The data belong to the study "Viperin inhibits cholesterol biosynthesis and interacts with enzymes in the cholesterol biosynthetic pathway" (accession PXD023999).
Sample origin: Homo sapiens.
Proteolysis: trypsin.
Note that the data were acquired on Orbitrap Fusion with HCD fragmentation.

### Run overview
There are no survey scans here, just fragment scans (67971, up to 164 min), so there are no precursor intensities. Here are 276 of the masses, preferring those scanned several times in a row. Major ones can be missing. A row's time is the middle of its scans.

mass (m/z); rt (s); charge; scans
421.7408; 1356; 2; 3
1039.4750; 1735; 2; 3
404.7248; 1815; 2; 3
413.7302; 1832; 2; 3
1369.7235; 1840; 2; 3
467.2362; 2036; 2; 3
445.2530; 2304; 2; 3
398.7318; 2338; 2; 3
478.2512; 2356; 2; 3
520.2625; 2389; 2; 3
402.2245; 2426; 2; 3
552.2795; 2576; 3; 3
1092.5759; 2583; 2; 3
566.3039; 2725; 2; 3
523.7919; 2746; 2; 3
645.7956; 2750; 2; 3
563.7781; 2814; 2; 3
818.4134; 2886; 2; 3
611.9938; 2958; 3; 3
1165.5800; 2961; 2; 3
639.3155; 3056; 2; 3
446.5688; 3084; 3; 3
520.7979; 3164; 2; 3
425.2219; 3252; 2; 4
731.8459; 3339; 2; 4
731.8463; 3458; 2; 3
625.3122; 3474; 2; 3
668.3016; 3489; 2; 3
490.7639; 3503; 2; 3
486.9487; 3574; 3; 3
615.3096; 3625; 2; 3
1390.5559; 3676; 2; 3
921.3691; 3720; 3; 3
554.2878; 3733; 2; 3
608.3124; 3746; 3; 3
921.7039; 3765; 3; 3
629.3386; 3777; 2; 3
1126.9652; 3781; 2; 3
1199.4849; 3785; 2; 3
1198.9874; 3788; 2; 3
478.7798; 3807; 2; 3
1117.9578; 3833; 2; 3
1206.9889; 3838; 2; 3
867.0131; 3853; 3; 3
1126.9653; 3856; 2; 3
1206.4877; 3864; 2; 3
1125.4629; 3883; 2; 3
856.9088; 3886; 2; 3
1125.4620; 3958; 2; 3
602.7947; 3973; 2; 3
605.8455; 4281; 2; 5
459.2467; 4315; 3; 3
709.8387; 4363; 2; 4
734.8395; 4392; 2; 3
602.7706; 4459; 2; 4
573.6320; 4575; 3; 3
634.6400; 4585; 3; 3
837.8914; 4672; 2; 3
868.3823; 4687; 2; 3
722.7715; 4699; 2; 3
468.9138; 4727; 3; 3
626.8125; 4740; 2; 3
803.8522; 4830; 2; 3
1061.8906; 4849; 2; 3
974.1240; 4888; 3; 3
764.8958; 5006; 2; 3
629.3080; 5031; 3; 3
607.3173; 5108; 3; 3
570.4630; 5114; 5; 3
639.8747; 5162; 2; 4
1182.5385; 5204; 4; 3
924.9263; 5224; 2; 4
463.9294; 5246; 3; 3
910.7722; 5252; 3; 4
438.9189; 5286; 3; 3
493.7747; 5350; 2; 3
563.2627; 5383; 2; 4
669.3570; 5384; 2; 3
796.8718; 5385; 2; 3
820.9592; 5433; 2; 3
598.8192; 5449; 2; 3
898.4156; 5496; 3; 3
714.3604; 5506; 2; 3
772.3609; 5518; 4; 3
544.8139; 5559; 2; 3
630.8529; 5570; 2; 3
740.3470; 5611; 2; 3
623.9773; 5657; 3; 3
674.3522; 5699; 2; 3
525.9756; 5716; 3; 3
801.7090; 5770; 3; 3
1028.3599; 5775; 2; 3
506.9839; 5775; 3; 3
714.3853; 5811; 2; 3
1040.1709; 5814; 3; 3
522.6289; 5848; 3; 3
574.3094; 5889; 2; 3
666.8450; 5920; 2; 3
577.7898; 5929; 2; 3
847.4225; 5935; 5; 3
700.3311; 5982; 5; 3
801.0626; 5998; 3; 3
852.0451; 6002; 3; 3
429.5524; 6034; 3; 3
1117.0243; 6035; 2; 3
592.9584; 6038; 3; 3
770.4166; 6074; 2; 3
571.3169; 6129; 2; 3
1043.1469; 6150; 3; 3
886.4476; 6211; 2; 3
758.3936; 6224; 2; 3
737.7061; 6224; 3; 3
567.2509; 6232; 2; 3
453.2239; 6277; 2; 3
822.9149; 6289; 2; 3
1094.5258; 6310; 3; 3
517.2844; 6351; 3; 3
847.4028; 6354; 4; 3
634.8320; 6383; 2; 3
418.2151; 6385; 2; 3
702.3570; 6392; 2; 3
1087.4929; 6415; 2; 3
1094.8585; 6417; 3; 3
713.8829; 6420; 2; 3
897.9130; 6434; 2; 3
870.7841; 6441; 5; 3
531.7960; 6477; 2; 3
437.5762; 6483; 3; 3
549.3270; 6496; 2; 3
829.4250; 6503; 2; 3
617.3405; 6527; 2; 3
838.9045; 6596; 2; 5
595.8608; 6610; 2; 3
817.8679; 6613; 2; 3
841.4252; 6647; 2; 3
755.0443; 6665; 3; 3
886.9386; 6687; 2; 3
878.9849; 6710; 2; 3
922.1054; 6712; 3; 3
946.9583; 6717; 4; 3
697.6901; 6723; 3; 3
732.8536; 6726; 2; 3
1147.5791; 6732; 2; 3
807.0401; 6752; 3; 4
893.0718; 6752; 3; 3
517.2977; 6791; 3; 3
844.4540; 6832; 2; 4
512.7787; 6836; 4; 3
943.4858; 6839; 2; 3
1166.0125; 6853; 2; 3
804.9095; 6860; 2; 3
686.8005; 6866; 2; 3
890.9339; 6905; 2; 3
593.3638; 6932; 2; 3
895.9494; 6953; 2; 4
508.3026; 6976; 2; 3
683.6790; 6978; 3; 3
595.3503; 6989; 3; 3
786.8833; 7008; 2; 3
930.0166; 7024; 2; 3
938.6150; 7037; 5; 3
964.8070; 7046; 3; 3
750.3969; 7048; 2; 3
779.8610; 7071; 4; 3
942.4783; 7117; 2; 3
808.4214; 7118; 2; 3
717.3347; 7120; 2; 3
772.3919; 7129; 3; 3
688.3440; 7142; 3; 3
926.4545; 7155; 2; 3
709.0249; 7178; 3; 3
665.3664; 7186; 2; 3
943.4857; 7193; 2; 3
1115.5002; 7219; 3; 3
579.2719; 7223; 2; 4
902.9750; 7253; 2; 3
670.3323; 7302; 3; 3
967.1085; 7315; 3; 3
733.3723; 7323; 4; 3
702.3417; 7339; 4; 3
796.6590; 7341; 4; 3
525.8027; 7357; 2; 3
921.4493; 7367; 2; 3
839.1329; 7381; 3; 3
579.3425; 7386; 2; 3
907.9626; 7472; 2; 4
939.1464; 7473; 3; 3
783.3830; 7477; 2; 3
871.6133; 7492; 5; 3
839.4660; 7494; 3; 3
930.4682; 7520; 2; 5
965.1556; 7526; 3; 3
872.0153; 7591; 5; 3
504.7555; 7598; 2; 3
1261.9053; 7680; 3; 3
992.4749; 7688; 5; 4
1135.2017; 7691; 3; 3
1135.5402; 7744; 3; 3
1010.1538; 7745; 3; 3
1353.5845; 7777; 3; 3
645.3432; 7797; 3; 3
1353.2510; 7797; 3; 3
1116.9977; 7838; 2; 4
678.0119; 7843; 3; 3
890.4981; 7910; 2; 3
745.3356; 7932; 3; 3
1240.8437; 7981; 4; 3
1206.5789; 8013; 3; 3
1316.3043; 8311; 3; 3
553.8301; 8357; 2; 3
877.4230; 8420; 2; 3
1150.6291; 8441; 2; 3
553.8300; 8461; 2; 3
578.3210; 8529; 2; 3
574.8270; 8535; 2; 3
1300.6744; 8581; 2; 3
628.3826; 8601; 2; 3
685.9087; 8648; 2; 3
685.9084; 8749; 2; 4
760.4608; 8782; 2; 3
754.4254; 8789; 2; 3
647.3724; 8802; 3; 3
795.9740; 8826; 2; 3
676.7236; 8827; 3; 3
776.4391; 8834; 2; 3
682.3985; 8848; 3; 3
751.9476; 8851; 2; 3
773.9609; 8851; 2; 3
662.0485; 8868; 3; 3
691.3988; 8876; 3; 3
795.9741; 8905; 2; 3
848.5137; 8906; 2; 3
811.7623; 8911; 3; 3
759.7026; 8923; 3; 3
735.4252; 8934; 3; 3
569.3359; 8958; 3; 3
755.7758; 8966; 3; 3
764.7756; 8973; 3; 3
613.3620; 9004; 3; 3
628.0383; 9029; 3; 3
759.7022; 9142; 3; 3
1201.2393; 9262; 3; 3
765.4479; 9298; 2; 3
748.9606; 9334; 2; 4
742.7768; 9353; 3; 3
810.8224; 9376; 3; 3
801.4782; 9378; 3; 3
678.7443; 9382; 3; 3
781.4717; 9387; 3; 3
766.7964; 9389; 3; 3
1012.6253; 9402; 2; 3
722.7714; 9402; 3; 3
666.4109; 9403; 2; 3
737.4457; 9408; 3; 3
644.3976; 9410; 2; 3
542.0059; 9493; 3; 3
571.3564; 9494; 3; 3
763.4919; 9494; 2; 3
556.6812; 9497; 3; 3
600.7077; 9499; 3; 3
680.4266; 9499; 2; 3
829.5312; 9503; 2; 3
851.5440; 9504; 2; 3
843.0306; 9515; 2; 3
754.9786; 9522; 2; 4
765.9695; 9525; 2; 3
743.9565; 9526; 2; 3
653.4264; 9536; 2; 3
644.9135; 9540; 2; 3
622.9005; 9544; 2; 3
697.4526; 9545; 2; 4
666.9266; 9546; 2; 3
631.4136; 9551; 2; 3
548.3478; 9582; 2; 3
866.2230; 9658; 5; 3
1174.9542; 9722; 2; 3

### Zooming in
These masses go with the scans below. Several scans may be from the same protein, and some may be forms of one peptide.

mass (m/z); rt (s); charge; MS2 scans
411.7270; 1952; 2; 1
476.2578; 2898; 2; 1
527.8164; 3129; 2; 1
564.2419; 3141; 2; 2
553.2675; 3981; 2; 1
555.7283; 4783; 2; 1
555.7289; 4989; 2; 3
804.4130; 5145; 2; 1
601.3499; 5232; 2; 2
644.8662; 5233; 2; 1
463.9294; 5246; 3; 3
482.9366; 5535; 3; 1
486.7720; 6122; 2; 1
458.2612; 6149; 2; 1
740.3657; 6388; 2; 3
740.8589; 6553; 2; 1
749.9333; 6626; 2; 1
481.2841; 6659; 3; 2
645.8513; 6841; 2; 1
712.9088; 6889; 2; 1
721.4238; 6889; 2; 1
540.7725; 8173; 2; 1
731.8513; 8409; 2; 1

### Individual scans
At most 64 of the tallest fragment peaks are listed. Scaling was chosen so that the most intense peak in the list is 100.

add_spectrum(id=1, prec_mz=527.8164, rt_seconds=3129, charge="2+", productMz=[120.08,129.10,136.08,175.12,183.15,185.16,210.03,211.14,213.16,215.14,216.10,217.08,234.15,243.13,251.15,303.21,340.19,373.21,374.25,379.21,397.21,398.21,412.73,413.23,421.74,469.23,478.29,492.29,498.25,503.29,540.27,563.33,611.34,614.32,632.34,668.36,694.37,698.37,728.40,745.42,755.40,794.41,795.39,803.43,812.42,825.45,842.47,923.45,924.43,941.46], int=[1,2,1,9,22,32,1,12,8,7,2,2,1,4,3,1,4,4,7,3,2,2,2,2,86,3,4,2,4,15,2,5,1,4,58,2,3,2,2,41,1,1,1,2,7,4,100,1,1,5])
Top hit: VLPLEEAKR
How sure: 99%
Explained peaks: y1+ at 175.12 | y2+ at 303.21 | y3+ at 374.25 | y4+ at 503.29 | y5+ at 632.34 | y6+ at 745.42 | y6++ at 373.21 | y7+ at 842.47 | y7++ at 421.74 | y8++ at 478.29 | b2+ at 213.16 | y5-H2O+ at 614.32 | y6-NH3+ at 728.40 | y7-NH3+ at 825.45 | y7-H2O++ at 412.73 | y7-NH3++ at 413.23 | a2+ at 185.16 | LP-CO internal at 183.15 | LP internal at 211.14 | LE-CO internal at 215.14 | LE internal at 243.13 | PLE internal at 340.19 | PLEE internal at 469.23 | PLEEA internal at 540.27 | PLEEAK internal at 668.36

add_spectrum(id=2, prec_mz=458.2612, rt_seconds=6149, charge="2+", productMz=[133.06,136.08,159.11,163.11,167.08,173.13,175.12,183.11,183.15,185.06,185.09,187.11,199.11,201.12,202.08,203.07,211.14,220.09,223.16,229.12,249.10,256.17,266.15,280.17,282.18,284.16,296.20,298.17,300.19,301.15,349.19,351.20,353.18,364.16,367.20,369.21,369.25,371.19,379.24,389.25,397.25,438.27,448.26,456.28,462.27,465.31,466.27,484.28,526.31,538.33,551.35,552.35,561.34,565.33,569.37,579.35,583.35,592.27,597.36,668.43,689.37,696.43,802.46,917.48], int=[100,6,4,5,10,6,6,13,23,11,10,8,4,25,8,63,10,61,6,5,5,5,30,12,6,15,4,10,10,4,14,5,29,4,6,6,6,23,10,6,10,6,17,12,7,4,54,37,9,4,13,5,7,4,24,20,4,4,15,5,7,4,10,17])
Top hit: LPSVSIVSN
How sure: 98%
Explained peaks: y1+ at 133.06 | y2+ at 220.09 | b2+ at 211.14 | b3+ at 298.17 | b4+ at 397.25 | b5+ at 484.28 | b6+ at 597.36 | b7+ at 696.43 | y2-H2O+ at 202.08 | y2-NH3+ at 203.07 | y3-H2O+ at 301.15 | b3-H2O+ at 280.17 | b4-H2O+ at 379.24 | b5-H2O+ at 466.27 | b6-H2O+ at 579.35 | a2+ at 183.15 | a4+ at 369.25 | a5+ at 456.28 | a6+ at 569.37 | a7+ at 668.43 | SV-CO internal at 159.11 | PS-H2O internal at 167.08 | SI-CO internal at 173.13 | SI-H2O internal at 183.11 | PS internal at 185.09 | SV internal at 187.11 | SI internal at 201.12 | PSV-H2O internal at 266.15 | VSI-H2O internal at 282.18 | PSV internal at 284.16 | VSI internal at 300.19 | PSVS internal at 371.19 | PSVSIV internal at 583.35

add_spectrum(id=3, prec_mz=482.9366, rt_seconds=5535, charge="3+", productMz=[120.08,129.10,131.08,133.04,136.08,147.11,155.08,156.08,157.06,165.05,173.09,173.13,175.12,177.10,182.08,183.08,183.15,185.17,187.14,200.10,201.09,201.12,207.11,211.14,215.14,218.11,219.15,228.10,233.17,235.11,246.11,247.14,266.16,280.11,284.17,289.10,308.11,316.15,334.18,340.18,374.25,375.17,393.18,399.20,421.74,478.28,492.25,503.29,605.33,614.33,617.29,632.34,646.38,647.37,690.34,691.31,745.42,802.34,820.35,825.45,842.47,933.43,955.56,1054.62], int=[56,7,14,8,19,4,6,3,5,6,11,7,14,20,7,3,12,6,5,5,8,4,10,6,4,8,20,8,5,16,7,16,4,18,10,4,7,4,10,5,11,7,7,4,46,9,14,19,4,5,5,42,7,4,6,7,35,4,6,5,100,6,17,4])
Relative to scan 1, the neutral mass is about 392.17 Da heavier. The peaks in common include scan 1's y1+, y3+, y4+, y5+, y6+, y7+, y7++ and y8++. Moved by the same mass: that scan's b2+ to 605.33 (b5+ here).
Top hit: (cam)-TSFVLPLEEAKR
How sure: 70%
Other possibilities: something else (30%)
Explained peaks: y1+ at 175.12 | y3+ at 374.25 | y4+ at 503.29 | y5+ at 632.34 | y6+ at 745.42 | y7+ at 842.47 | y7++ at 421.74 | y8+ at 955.56 | y8++ at 478.28 | y9+ at 1054.62 | b2+ at 246.11 | b3+ at 393.18 | b4+ at 492.25 | b5+ at 605.33 | y7-NH3+ at 825.45 | b2-H2O+ at 228.10 | b3-H2O+ at 375.17 | a1+ at 131.08 | a2+ at 218.11 | EA-CO internal at 173.09 | EA-H2O internal at 183.08 | LP-CO internal at 183.15 | EA internal at 201.09 | SF-CO internal at 207.11 | LP internal at 211.14 | FV-CO internal at 219.15 | SF internal at 235.11 | FV internal at 247.14 | SFV internal at 334.18 | PLE internal at 340.18 | imm. F at 120.08

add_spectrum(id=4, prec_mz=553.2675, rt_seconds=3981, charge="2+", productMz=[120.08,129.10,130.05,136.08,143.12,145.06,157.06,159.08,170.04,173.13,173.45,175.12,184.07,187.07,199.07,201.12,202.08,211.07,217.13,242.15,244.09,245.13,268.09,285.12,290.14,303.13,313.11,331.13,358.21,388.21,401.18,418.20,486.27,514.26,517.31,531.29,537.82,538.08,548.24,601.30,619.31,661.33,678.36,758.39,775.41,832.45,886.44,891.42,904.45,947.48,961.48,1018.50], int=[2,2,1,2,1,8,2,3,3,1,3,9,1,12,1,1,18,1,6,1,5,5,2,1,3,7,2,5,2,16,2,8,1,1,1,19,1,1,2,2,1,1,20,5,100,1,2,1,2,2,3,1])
Top hit: SGGEPFLQDR
How sure: 99%
Explained peaks: y1+ at 175.12 | y2+ at 290.14 | y3+ at 418.20 | y4+ at 531.29 | y5+ at 678.36 | y6+ at 775.41 | y6++ at 388.21 | y7+ at 904.45 | y8+ at 961.48 | y9+ at 1018.50 | b2+ at 145.06 | b3+ at 202.08 | b4+ at 331.13 | y3-NH3+ at 401.18 | y4-NH3+ at 514.26 | y5-NH3+ at 661.33 | y6-NH3+ at 758.39 | y7-H2O+ at 886.44 | b3-H2O+ at 184.07 | b4-H2O+ at 313.11 | a4+ at 303.13 | GE-CO internal at 159.08 | GE internal at 187.07 | PF-CO internal at 217.13 | LQ internal at 242.15 | QD internal at 244.09 | PF internal at 245.13 | PFL internal at 358.21 | PFLQ internal at 486.27 | PFLQD internal at 601.30 | imm. F at 120.08

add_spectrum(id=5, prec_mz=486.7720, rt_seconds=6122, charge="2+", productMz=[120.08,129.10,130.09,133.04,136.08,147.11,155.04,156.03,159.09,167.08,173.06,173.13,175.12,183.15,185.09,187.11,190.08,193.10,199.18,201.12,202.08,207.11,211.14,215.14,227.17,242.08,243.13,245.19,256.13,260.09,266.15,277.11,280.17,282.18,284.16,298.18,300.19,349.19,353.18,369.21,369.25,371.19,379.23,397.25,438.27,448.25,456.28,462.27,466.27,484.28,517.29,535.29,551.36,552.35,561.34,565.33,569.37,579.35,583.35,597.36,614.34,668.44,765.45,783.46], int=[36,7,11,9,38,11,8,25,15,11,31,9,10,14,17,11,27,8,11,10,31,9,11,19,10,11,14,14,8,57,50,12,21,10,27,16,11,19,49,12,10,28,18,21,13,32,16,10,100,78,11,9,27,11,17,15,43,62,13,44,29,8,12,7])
Against scan 2, the neutral mass is about 57.02 Da heavier. Recurring here: that scan's b2+, b3+, b4+, b5+ and b6+. Shifted by that mass: scan 2's y1+ to 190.08 (y2+ here), y2+ to 277.11 (y3+ here).
Top hit: LPSVSIVSNG
How sure: 99%
Explained peaks: y2+ at 190.08 | y3+ at 277.11 | b2+ at 211.14 | b3+ at 298.18 | b4+ at 397.25 | b5+ at 484.28 | b6+ at 597.36 | b8+ at 783.46 | y2-NH3+ at 173.06 | y3-NH3+ at 260.09 | b3-H2O+ at 280.17 | b4-H2O+ at 379.23 | b5-H2O+ at 466.27 | b6-H2O+ at 579.35 | b8-H2O+ at 765.45 | a2+ at 183.15 | a4+ at 369.25 | a5+ at 456.28 | a6+ at 569.37 | PSV-H2O internal at 266.15 | VSI-H2O internal at 282.18 | PSV internal at 284.16 | VSI internal at 300.19 | PSVS internal at 371.19 | PSVSIV internal at 583.35

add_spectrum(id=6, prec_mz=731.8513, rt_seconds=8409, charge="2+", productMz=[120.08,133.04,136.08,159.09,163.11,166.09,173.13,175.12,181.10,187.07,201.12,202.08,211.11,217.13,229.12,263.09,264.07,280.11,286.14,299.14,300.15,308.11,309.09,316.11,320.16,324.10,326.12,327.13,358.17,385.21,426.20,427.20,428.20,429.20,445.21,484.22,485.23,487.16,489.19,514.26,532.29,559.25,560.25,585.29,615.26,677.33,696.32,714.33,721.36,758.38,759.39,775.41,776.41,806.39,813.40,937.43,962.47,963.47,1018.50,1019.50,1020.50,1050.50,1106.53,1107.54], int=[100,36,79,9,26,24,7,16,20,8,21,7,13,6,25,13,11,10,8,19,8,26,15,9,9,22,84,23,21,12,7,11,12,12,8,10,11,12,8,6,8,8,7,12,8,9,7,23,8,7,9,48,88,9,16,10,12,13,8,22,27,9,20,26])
Against scan 4, the neutral mass is about 357.17 Da heavier. The peaks in common include that scan's y1+, y6+ and y9+. Moved by the same mass: that scan's b3+ to 559.25 (b6+ here).
Top hit: IN(-nh3)FSGGEPFLQDR
How sure: 75%
Other possibilities: something else (25%)
Explained peaks: y1+ at 175.12 | y6+ at 775.41 | y9+ at 1018.50 | b2+ at 211.11 | b3+ at 358.17 | b4+ at 445.21 | b6+ at 559.25 | y4-NH3+ at 514.26 | y6-NH3+ at 758.38 | b4-H2O+ at 427.20 | b5-H2O+ at 484.22 | SGG internal at 202.08 | imm. F at 120.08

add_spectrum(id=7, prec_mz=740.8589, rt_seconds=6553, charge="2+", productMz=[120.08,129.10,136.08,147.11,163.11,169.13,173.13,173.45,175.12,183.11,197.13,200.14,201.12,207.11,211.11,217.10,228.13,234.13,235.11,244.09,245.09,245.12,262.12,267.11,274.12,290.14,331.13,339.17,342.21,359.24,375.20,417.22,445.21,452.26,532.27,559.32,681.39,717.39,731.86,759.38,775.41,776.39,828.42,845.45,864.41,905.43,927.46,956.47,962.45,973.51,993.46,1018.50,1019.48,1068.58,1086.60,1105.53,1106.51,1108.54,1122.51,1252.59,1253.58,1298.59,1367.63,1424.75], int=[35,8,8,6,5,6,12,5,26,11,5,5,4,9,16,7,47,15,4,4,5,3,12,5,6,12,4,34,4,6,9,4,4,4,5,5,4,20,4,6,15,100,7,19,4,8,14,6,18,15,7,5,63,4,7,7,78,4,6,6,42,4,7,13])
Top hit: INFSGGEPFLQ(deam)DR
How sure: 98%
Explained peaks: y1+ at 175.12 | y2+ at 290.14 | y4+ at 532.27 | y6+ at 776.39 | y7+ at 905.43 | y8+ at 962.45 | y9+ at 1019.48 | y10+ at 1106.51 | y11+ at 1253.58 | y12+ at 1367.63 | b2+ at 228.13 | b3+ at 375.20 | b2-NH3+ at 211.11 | b4-NH3+ at 445.21 | a2+ at 200.14 | p-H2O++ at 731.86 | FS-CO internal at 207.11 | FS-H2O internal at 217.10 | NF-CO internal at 234.13 | FS internal at 235.11 | GGE internal at 244.09 | NF internal at 262.12 | imm. F at 120.08

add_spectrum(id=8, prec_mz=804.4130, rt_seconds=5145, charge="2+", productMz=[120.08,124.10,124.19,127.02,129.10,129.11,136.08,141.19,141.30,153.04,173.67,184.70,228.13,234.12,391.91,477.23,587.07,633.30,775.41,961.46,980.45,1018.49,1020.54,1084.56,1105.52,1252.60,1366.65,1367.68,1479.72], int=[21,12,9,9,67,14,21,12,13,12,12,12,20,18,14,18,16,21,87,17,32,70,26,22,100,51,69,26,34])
Against scan 4, the neutral mass is about 502.29 Da heavier. The peaks in common include scan 4's y6+, y8+ and y9+.
Top hit: KINFSGGEPFLQDR
How sure: 99%
Explained peaks: y6+ at 775.41 | y8+ at 961.46 | y9+ at 1018.49 | y10+ at 1105.52 | y11+ at 1252.60 | y12+ at 1366.65 | y13+ at 1479.72 | IN internal at 228.13 | imm. F at 120.08

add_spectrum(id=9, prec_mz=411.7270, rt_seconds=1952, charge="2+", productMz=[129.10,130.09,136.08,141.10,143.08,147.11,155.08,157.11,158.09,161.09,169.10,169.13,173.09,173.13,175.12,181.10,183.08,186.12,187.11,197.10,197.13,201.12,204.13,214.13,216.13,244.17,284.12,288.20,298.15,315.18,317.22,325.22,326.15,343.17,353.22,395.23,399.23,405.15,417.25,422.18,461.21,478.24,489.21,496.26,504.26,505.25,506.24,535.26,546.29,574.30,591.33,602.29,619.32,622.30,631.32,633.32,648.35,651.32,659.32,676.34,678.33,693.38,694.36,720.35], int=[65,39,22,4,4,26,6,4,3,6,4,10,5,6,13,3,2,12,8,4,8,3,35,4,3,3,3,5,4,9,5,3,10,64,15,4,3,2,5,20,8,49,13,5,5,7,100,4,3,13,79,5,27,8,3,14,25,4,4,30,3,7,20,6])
Top hit: RGEYLGK
How sure: 98%
Explained peaks: y1+ at 147.11 | y2+ at 204.13 | y3+ at 317.22 | b2+ at 214.13 | b3+ at 343.17 | b4+ at 506.24 | b5+ at 619.32 | b6+ at 676.34 | y1-H2O+ at 129.10 | y1-NH3+ at 130.09 | y2-H2O+ at 186.12 | y2-NH3+ at 187.11 | b2-NH3+ at 197.10 | b3-NH3+ at 326.15 | b4-NH3+ at 489.21 | b5-NH3+ at 602.29 | b6-NH3+ at 659.32 | a3+ at 315.18 | a4+ at 478.24 | a5+ at 591.33 | a6+ at 648.35 | imm. Y at 136.08

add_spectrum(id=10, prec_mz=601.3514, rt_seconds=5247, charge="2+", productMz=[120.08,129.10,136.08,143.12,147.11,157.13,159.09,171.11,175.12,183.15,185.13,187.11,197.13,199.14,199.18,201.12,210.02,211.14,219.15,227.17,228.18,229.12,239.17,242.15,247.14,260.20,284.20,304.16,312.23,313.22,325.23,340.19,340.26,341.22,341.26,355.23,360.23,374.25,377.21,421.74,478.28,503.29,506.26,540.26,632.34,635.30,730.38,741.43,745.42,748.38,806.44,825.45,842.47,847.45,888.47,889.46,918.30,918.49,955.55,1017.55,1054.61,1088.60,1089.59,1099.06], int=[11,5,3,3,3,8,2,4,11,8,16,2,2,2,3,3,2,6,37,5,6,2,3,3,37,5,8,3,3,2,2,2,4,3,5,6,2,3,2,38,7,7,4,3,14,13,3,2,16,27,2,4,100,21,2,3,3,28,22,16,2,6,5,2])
Relative to scan 1, this peptide measures about 147.07 Da heavier. Shared peaks include scan 1's y1+, y3+, y4+, y5+, y6+, y7+, y7++ and y8++. Moved by the same mass: that scan's b2+ to 360.23 (b3+ here).
Top hit: FVLPLEEAKR
How sure: 99%
Explained peaks: y1+ at 175.12 | y3+ at 374.25 | y4+ at 503.29 | y5+ at 632.34 | y6+ at 745.42 | y7+ at 842.47 | y7++ at 421.74 | y8+ at 955.55 | y8++ at 478.28 | y9+ at 1054.61 | b2+ at 247.14 | b3+ at 360.23 | y7-NH3+ at 825.45 | a2+ at 219.15 | LP-CO internal at 183.15 | LP internal at 211.14 | PLE internal at 340.19 | PLEEA internal at 540.26 | imm. F at 120.08

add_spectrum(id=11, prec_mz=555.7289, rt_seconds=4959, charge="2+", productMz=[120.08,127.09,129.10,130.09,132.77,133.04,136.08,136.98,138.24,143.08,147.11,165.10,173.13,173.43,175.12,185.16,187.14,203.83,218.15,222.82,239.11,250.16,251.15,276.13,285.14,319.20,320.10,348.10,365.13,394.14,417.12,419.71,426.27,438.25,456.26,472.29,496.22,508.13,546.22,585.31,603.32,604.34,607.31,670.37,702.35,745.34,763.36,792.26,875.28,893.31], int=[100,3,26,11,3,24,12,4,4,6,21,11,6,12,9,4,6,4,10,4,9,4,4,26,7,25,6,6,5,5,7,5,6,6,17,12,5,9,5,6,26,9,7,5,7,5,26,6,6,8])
Top hit: C(pyrocam)GFC(cam)FHTAK
How sure: 70%
Other possibilities: something else (30%)
Explained peaks: y1+ at 147.11 | y2+ at 218.15 | y3+ at 319.20 | y4+ at 456.26 | y5+ at 603.32 | y6+ at 763.36 | b3+ at 348.10 | b4+ at 508.13 | b6+ at 792.26 | b7+ at 893.31 | y1-H2O+ at 129.10 | y1-NH3+ at 130.09 | y4-H2O+ at 438.25 | y5-H2O+ at 585.31 | y6-H2O+ at 745.34 | b7-H2O+ at 875.28 | a3+ at 320.10 | HT internal at 239.11 | FH internal at 285.14 | GFC(cam) internal at 365.13 | C(cam)FHT internal at 546.22 | imm. F at 120.08 | imm. C(cam) at 133.04

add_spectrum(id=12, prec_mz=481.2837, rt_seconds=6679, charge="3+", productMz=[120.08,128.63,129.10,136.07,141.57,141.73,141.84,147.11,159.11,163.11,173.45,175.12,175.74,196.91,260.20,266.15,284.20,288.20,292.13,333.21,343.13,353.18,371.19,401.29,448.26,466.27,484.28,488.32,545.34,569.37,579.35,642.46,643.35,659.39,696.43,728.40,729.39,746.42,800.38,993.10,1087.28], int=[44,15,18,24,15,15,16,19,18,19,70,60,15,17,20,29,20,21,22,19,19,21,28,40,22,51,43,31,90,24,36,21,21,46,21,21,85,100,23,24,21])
Compared with scan 5, the neutral mass is about 469.30 Da heavier. The peaks in common include that scan's b5+. Shifted by that mass: scan 5's y2+ to 659.39 (y6+ here), y3+ to 746.42 (y7+ here).
Top hit: LPSVSIVSNGSLIR
How sure: 99%
Explained peaks: y1+ at 175.12 | y2+ at 288.20 | y3+ at 401.29 | y4+ at 488.32 | y5+ at 545.34 | y6+ at 659.39 | y7+ at 746.42 | b5+ at 484.28 | b7+ at 696.43 | y7-H2O+ at 728.40 | y7-NH3+ at 729.39 | b5-H2O+ at 466.27 | b6-H2O+ at 579.35 | PSVS internal at 371.19

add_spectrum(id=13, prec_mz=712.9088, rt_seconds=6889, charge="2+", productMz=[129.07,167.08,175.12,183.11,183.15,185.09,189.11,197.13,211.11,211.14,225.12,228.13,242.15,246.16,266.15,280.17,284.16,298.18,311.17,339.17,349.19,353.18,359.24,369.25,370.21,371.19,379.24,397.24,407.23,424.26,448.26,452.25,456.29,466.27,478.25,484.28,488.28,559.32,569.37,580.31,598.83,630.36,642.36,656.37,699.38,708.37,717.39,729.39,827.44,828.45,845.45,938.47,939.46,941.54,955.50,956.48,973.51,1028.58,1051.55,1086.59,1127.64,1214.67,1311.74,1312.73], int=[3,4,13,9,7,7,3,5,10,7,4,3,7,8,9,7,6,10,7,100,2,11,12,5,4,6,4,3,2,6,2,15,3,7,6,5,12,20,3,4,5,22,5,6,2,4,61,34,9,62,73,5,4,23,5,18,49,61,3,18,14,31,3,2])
Relative to scan 12, this peptide measures about 17.03 Da lighter. Shared peaks include that scan's b5+ and y1+. Shifted by that mass: that scan's y6+ to 642.36, y7+ to 729.39.
Top hit: LPSVSIVSN(-nh3)GSLIR
How sure: 70%
Other possibilities: something else (30%)
Explained peaks: y1+ at 175.12 | y6+ at 642.36 | y7+ at 729.39 | y8+ at 828.45 | y9+ at 941.54 | y10+ at 1028.58 | y11+ at 1127.64 | y12+ at 1214.67 | y13++ at 656.37 | b2+ at 211.14 | b3+ at 298.18 | b4+ at 397.24 | b5+ at 484.28 | b3-H2O+ at 280.17 | b4-H2O+ at 379.24 | b5-H2O+ at 466.27 | a2+ at 183.15 | PSV-H2O internal at 266.15 | PSV internal at 284.16 | PSVS internal at 371.19

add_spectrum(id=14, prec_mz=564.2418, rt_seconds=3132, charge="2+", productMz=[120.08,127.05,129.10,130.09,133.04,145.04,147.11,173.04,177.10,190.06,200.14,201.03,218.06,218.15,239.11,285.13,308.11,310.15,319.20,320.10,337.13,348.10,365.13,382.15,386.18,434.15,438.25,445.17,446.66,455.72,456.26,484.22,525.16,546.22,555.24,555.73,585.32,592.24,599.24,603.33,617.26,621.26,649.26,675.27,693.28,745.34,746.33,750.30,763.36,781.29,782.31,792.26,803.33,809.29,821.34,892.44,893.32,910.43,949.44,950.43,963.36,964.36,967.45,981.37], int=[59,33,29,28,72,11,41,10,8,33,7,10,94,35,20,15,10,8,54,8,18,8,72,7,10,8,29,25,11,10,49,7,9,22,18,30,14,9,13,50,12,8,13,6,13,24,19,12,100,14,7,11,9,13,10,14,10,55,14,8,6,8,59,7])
Top hit: C(cam)GFC(cam)FHTAK
How sure: 99%
Explained peaks: y1+ at 147.11 | y2+ at 218.15 | y3+ at 319.20 | y4+ at 456.26 | y5+ at 603.33 | y6+ at 763.36 | y7+ at 910.43 | y8+ at 967.45 | y8++ at 484.22 | b2+ at 218.06 | b3+ at 365.13 | b4+ at 525.16 | b6+ at 809.29 | b8+ at 981.37 | y1-H2O+ at 129.10 | y1-NH3+ at 130.09 | y2-H2O+ at 200.14 | y4-H2O+ at 438.25 | y5-H2O+ at 585.32 | y6-H2O+ at 745.34 | y6-NH3+ at 746.33 | y8-H2O+ at 949.44 | y8-NH3+ at 950.43 | b7-H2O++ at 446.66 | b8-H2O+ at 963.36 | a1+ at 133.04 | a2+ at 190.06 | a3+ at 337.13 | a6+ at 781.29 | p-H2O++ at 555.24 | p-NH3++ at 555.73 | HT internal at 239.11 | FH internal at 285.13 | FC(cam) internal at 308.11 | HTA internal at 310.15 | FHT internal at 386.18 | C(cam)FH internal at 445.17 | FC(cam)FH internal at 592.24 | imm. F at 120.08

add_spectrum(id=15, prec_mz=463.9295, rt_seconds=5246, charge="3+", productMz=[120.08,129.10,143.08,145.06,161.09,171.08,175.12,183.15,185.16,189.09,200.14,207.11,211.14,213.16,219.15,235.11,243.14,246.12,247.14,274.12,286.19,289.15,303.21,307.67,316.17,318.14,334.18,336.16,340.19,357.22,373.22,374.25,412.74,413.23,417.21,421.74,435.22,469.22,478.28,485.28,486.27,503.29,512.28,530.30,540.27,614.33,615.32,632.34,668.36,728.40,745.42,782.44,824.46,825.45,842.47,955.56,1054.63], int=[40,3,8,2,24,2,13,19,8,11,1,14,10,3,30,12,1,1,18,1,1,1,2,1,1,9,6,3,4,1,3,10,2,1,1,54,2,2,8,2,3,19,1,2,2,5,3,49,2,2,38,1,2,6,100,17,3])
Against scan 10, this peptide measures about 188.08 Da heavier. The peaks in common include that scan's y4+, y5+, y6+, y7+, y7++, y8+, y8++ and y9+. Shifted by that mass: that scan's b2+ to 435.22 (b4+ here).
Top hit: TSFVLPLEEAKR
How sure: 99%
Explained peaks: y1+ at 175.12 | y2+ at 303.21 | y3+ at 374.25 | y4+ at 503.29 | y5+ at 632.34 | y6+ at 745.42 | y7+ at 842.47 | y7++ at 421.74 | y8+ at 955.56 | y8++ at 478.28 | y9+ at 1054.63 | b2+ at 189.09 | b3+ at 336.16 | b4+ at 435.22 | y2-NH3+ at 286.19 | y3-NH3+ at 357.22 | y4-H2O+ at 485.28 | y4-NH3+ at 486.27 | y5-H2O+ at 614.33 | y5-H2O++ at 307.67 | y6-NH3+ at 728.40 | y7-H2O+ at 824.46 | y7-NH3+ at 825.45 | y7-H2O++ at 412.74 | y7-NH3++ at 413.23 | b2-H2O+ at 171.08 | b3-H2O+ at 318.14 | b4-H2O+ at 417.21 | b5-H2O+ at 530.30 | a2+ at 161.09 | LP-CO internal at 183.15 | VL-CO internal at 185.16 | AK internal at 200.14 | SF-CO internal at 207.11 | LP internal at 211.14 | VL internal at 213.16 | FV-CO internal at 219.15 | SF internal at 235.11 | FV internal at 247.14 | SFV-H2O internal at 316.17 | SFV internal at 334.18 | PLE internal at 340.19 | PLEEA internal at 540.27 | PLEEAK internal at 668.36 | imm. F at 120.08

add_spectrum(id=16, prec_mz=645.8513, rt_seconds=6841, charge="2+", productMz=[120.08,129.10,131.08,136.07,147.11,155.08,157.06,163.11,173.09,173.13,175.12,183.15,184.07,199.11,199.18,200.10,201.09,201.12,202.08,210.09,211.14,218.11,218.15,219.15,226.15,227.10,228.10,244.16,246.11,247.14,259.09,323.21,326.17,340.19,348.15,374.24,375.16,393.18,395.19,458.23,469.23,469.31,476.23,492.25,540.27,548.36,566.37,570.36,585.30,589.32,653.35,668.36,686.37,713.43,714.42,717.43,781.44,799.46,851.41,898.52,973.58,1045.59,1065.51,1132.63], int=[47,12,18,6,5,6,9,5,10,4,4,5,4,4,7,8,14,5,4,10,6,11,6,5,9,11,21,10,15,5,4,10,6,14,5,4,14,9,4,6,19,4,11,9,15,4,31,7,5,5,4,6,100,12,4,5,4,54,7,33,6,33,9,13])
Top hit: (cam)-TSFVLPLEEAK
How sure: 85%
Other possibilities: something else (15%)
Explained peaks: y1+ at 147.11 | y2+ at 218.15 | y4+ at 476.23 | y5+ at 589.32 | y6+ at 686.37 | y7+ at 799.46 | y8+ at 898.52 | y9+ at 1045.59 | y10+ at 1132.63 | b2+ at 246.11 | b3+ at 393.18 | b4+ at 492.25 | y1-H2O+ at 129.10 | y2-NH3+ at 201.12 | y4-H2O+ at 458.23 | y6-H2O+ at 668.36 | y7-H2O+ at 781.44 | b2-H2O+ at 228.10 | b3-H2O+ at 375.16 | a1+ at 131.08 | a2+ at 218.11 | EA-CO internal at 173.09 | LP-CO internal at 183.15 | EA internal at 201.09 | LP internal at 211.14 | FV-CO internal at 219.15 | FV internal at 247.14 | EE internal at 259.09 | PLE internal at 340.19 | PLEE internal at 469.23 | PLEEA internal at 540.27 | imm. F at 120.08

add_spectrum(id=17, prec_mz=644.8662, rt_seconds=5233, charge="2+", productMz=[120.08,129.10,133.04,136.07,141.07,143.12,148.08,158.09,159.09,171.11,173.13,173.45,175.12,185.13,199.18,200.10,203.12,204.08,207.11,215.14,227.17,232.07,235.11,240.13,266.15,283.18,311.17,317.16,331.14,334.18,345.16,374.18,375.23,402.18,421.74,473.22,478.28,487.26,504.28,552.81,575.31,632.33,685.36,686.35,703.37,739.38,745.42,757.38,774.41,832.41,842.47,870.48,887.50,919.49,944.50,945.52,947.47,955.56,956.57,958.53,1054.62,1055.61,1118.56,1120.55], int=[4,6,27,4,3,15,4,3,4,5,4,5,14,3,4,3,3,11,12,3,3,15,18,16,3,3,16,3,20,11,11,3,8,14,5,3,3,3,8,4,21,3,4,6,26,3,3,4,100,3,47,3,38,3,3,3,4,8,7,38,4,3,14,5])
Relative to scan 10, the neutral mass is about 87.03 Da heavier. Shared peaks include scan 10's y1+, y5+, y6+, y7+, y7++, y8+, y8++ and y9+. Moved by the same mass: scan 10's b2+ to 334.18 (b3+ here).
Top hit: SFVLPLEEAKR
How sure: 99%
Explained peaks: y1+ at 175.12 | y5+ at 632.33 | y6+ at 745.42 | y7+ at 842.47 | y7++ at 421.74 | y8+ at 955.56 | y8++ at 478.28 | y9+ at 1054.62 | b2+ at 235.11 | b3+ at 334.18 | y1-NH3+ at 158.09 | a2+ at 207.11 | imm. F at 120.08

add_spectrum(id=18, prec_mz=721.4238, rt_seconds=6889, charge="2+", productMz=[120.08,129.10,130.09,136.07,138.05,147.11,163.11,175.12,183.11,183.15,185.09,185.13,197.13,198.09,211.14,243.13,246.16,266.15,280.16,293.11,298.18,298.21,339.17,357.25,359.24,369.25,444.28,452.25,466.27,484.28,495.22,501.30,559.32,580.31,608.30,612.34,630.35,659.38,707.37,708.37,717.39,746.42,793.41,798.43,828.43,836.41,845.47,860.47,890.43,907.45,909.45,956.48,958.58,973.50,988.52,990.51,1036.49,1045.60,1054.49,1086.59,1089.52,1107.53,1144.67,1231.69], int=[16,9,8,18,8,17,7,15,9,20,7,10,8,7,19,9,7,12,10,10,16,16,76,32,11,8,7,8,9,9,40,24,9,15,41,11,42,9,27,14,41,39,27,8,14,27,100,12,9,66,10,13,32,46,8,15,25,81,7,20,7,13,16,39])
Same neutral mass as scan 12, at another charge, but 4 min later. The peaks in common include that scan's b5+, y1+, y6+ and y7+.
Top hit: LPSVSIVSNGSLIR
How sure: 99%
Explained peaks: y1+ at 175.12 | y6+ at 659.38 | y7+ at 746.42 | y8+ at 845.47 | y9+ at 958.58 | y10+ at 1045.60 | y11+ at 1144.67 | y12+ at 1231.69 | b2+ at 211.14 | b3+ at 298.18 | b5+ at 484.28 | b3-H2O+ at 280.16 | b5-H2O+ at 466.27 | a2+ at 183.15

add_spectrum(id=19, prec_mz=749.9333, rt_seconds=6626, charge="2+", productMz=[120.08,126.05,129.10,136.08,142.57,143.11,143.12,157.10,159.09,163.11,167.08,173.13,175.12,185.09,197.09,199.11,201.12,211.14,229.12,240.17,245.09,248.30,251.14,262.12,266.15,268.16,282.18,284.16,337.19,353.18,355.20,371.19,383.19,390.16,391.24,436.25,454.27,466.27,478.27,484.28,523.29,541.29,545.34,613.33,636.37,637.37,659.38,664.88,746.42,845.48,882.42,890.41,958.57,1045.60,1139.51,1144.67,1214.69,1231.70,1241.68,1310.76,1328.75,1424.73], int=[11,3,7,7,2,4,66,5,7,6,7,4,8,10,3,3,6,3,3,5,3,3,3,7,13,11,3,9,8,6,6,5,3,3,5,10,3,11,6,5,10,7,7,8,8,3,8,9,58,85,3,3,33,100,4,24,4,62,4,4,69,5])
Against scan 18, the neutral mass is about 57.02 Da heavier. Shared peaks include that scan's y1+, y6+, y7+, y8+, y9+, y10+, y11+ and y12+. Shifted by that mass: scan 18's b2+ to 268.16, b3+ to 355.20, b5+ to 541.29.
Top hit: (cam)-LPSVSIVSNGSLIR
How sure: 80%
Other possibilities: something else (20%)
Explained peaks: y1+ at 175.12 | y5+ at 545.34 | y6+ at 659.38 | y7+ at 746.42 | y8+ at 845.48 | y9+ at 958.57 | y10+ at 1045.60 | y11+ at 1144.67 | y12+ at 1231.70 | y13+ at 1328.75 | y13++ at 664.88 | b2+ at 268.16 | b3+ at 355.20 | b4+ at 454.27 | b5+ at 541.29 | y12-NH3+ at 1214.69 | y13-H2O+ at 1310.76 | b3-H2O+ at 337.19 | b4-H2O+ at 436.25 | b5-H2O+ at 523.29 | b6-H2O+ at 636.37 | a1+ at 143.12 | a2+ at 240.17 | PS-CO internal at 157.10 | PS-H2O internal at 167.08 | SI-CO internal at 173.13 | PS internal at 185.09 | SI internal at 201.12 | PSV-H2O internal at 266.15 | PSV internal at 284.16 | PSVS internal at 371.19 | PSVSI internal at 484.28

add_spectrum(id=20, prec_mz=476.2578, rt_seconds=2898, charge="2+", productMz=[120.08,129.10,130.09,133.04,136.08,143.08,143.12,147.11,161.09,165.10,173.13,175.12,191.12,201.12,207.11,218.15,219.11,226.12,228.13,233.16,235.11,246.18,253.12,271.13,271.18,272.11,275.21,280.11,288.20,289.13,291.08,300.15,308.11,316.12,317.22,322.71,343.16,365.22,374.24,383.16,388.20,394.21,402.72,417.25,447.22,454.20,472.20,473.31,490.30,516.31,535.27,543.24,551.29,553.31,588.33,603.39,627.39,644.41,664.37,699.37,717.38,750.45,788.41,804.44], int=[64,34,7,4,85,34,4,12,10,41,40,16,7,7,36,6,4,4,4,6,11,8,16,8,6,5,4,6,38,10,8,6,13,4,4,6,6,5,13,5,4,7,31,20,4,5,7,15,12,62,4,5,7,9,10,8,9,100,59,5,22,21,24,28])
Top hit: FC(cam)KVELR
How sure: 99%
Explained peaks: y1+ at 175.12 | y2+ at 288.20 | y3+ at 417.25 | y4+ at 516.31 | y5+ at 644.41 | y5++ at 322.71 | y6+ at 804.44 | y6++ at 402.72 | b2+ at 308.11 | b4+ at 535.27 | y2-NH3+ at 271.18 | y5-NH3+ at 627.39 | y6-NH3++ at 394.21 | a2+ at 280.11 | C(cam)KV internal at 388.20 | imm. F at 120.08 | imm. C(cam) at 133.04

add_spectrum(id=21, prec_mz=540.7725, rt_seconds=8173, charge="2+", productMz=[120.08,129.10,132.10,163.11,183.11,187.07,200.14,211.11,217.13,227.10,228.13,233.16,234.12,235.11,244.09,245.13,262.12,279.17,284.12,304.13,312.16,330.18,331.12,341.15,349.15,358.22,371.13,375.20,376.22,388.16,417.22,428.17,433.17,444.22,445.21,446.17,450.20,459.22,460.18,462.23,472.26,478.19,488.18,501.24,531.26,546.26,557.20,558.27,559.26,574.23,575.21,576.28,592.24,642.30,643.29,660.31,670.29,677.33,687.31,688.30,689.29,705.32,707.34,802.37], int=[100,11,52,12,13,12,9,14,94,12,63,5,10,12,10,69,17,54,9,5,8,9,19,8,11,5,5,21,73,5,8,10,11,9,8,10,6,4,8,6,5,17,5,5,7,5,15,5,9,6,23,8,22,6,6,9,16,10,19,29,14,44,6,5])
Against scan 7, the neutral mass is about 400.17 Da lighter. The peaks in common include that scan's b2+ and b3+. Moved by the same mass: scan 7's y4+ to 132.10 (y1+ here), y6+ to 376.22 (y3+ here).
Top hit: INFSGGEPFL
How sure: 99%
Explained peaks: y1+ at 132.10 | y2+ at 279.17 | y3+ at 376.22 | b2+ at 228.13 | b3+ at 375.20 | b4+ at 462.23 | b6+ at 576.28 | b7+ at 705.32 | b8+ at 802.37 | b2-NH3+ at 211.11 | b4-NH3+ at 445.21 | b6-H2O+ at 558.27 | b7-H2O+ at 687.31 | b7-NH3+ at 688.30 | a2+ at 200.14 | a7+ at 677.33 | GE internal at 187.07 | PF-CO internal at 217.13 | EP internal at 227.10 | NF-CO internal at 234.12 | FS internal at 235.11 | GGE internal at 244.09 | PF internal at 245.13 | NF internal at 262.12 | GEP internal at 284.12 | SGGE internal at 331.12 | GGEP internal at 341.15 | NFS internal at 349.15 | imm. F at 120.08

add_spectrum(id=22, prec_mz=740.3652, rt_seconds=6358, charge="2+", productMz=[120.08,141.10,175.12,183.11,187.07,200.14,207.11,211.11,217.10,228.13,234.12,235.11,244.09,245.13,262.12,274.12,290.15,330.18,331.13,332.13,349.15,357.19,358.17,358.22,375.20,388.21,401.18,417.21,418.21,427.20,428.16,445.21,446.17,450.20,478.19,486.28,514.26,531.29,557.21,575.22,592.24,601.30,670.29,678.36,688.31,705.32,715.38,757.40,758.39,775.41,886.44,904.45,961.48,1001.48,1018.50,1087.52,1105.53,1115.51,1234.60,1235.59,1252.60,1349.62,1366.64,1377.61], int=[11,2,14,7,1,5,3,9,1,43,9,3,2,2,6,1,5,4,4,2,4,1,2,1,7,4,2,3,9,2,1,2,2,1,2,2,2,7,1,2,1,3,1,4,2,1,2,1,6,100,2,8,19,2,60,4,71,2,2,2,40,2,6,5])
Relative to scan 7, the neutral mass is about 0.99 Da lighter. The peaks in common include scan 7's b2+, b3+, y1+ and y2+. Shifted by that mass: that scan's y4+ to 531.29, y6+ to 775.41, y7+ to 904.45, y8+ to 961.48, y9+ to 1018.50.
Top hit: INFSGGEPFLQDR
How sure: 99%
Explained peaks: y1+ at 175.12 | y2+ at 290.15 | y3+ at 418.21 | y4+ at 531.29 | y5+ at 678.36 | y6+ at 775.41 | y6++ at 388.21 | y7+ at 904.45 | y8+ at 961.48 | y9+ at 1018.50 | y10+ at 1105.53 | y11+ at 1252.60 | y12+ at 1366.64 | b2+ at 228.13 | b3+ at 375.20 | b7+ at 705.32 | y3-NH3+ at 401.18 | y4-NH3+ at 514.26 | y6-H2O+ at 757.40 | y6-NH3+ at 758.39 | y7-H2O+ at 886.44 | y10-H2O+ at 1087.52 | y12-NH3+ at 1349.62 | b2-NH3+ at 211.11 | b3-H2O+ at 357.19 | b4-NH3+ at 445.21 | a2+ at 200.14 | GE internal at 187.07 | FS-CO internal at 207.11 | FS-H2O internal at 217.10 | NF-CO internal at 234.12 | FS internal at 235.11 | QD internal at 244.09 | PF internal at 245.13 | NF internal at 262.12 | NFS internal at 349.15 | PFL internal at 358.22 | PFLQ internal at 486.28 | PFLQD internal at 601.30 | imm. F at 120.08

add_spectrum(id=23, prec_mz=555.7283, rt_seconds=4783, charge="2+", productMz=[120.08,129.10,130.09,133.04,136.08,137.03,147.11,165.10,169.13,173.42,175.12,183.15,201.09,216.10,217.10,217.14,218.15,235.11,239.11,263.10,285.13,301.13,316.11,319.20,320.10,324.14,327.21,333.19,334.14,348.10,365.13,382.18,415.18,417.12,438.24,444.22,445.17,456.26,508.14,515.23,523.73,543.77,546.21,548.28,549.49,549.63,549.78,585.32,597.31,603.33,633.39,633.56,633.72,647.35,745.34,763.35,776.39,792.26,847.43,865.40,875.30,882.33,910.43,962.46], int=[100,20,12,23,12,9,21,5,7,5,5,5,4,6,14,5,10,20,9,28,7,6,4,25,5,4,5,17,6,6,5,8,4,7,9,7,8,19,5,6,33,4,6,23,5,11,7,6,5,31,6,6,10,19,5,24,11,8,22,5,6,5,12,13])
Relative to scan 14, the neutral mass is about 17.03 Da lighter. Recurring here: scan 14's y1+, y2+, y3+, y4+, y5+, y6+ and y7+. Shifted by that mass: scan 14's b3+ to 348.10, b4+ to 508.14, b6+ to 792.26.
Top hit: C(pyrocam)GFC(cam)FHTAK
How sure: 75%
Other possibilities: something else (25%)
Explained peaks: y1+ at 147.11 | y2+ at 218.15 | y3+ at 319.20 | y4+ at 456.26 | y5+ at 603.33 | y6+ at 763.35 | y6++ at 382.18 | y7+ at 910.43 | b3+ at 348.10 | b4+ at 508.14 | b6+ at 792.26 | y1-H2O+ at 129.10 | y1-NH3+ at 130.09 | y4-H2O+ at 438.24 | y5-H2O+ at 585.32 | y6-H2O+ at 745.34 | b7-H2O+ at 875.30 | a3+ at 320.10 | HT internal at 239.11 | FH internal at 285.13 | GFC(cam) internal at 365.13 | C(cam)FH internal at 445.17 | C(cam)FHT internal at 546.21 | imm. F at 120.08 | imm. C(cam) at 133.04

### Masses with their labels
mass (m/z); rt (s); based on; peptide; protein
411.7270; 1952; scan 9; RGEYLGK; RSAD2
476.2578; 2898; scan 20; FC(cam)KVELR; RSAD2
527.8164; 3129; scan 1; VLPLEEAKR; RSAD2
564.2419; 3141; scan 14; C(cam)GFC(cam)FHTAK; RSAD2
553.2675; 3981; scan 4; SGGEPFLQDR; RSAD2
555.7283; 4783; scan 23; C(pyrocam)GFC(cam)FHTAK (uncertain); RSAD2, if the peptide is right
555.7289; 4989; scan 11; C(pyrocam)GFC(cam)FHTAK (uncertain); RSAD2, if the peptide is right
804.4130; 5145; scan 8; KINFSGGEPFLQDR; RSAD2
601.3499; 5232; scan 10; FVLPLEEAKR; RSAD2
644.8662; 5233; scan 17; SFVLPLEEAKR; RSAD2
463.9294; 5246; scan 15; TSFVLPLEEAKR; RSAD2
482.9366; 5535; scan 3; (cam)-TSFVLPLEEAKR (uncertain); RSAD2, if the peptide is right
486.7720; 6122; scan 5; LPSVSIVSNG; RSAD2
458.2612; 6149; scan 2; LPSVSIVSN; RSAD2
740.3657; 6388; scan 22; INFSGGEPFLQDR; RSAD2
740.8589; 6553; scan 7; INFSGGEPFLQ(deam)DR; RSAD2
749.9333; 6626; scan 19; (cam)-LPSVSIVSNGSLIR (uncertain); RSAD2, if the peptide is right
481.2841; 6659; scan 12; LPSVSIVSNGSLIR; RSAD2
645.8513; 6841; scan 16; (cam)-TSFVLPLEEAK; RSAD2
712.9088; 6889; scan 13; LPSVSIVSN(-nh3)GSLIR (uncertain); RSAD2, if the peptide is right
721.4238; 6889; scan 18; LPSVSIVSNGSLIR; RSAD2
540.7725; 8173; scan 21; INFSGGEPFL; RSAD2
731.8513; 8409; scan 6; IN(-nh3)FSGGEPFLQDR (uncertain); RSAD2, if the peptide is right

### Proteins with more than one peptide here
- Scans 1, 2, 4, 5, 7, 8, 9, 10, 12, 14, 15, 16, 17, 18, 20, 21 and 22: 15 peptides of S-adenosylmethionine-dependent nucleotide dehydratase RSAD2 (RSAD2, Q8WXG1). These scans cover residues 87-107, 119-138 and 142-162 of its 361 residues. Scans 3, 6, 11, 13, 19 and 23 may belong here too.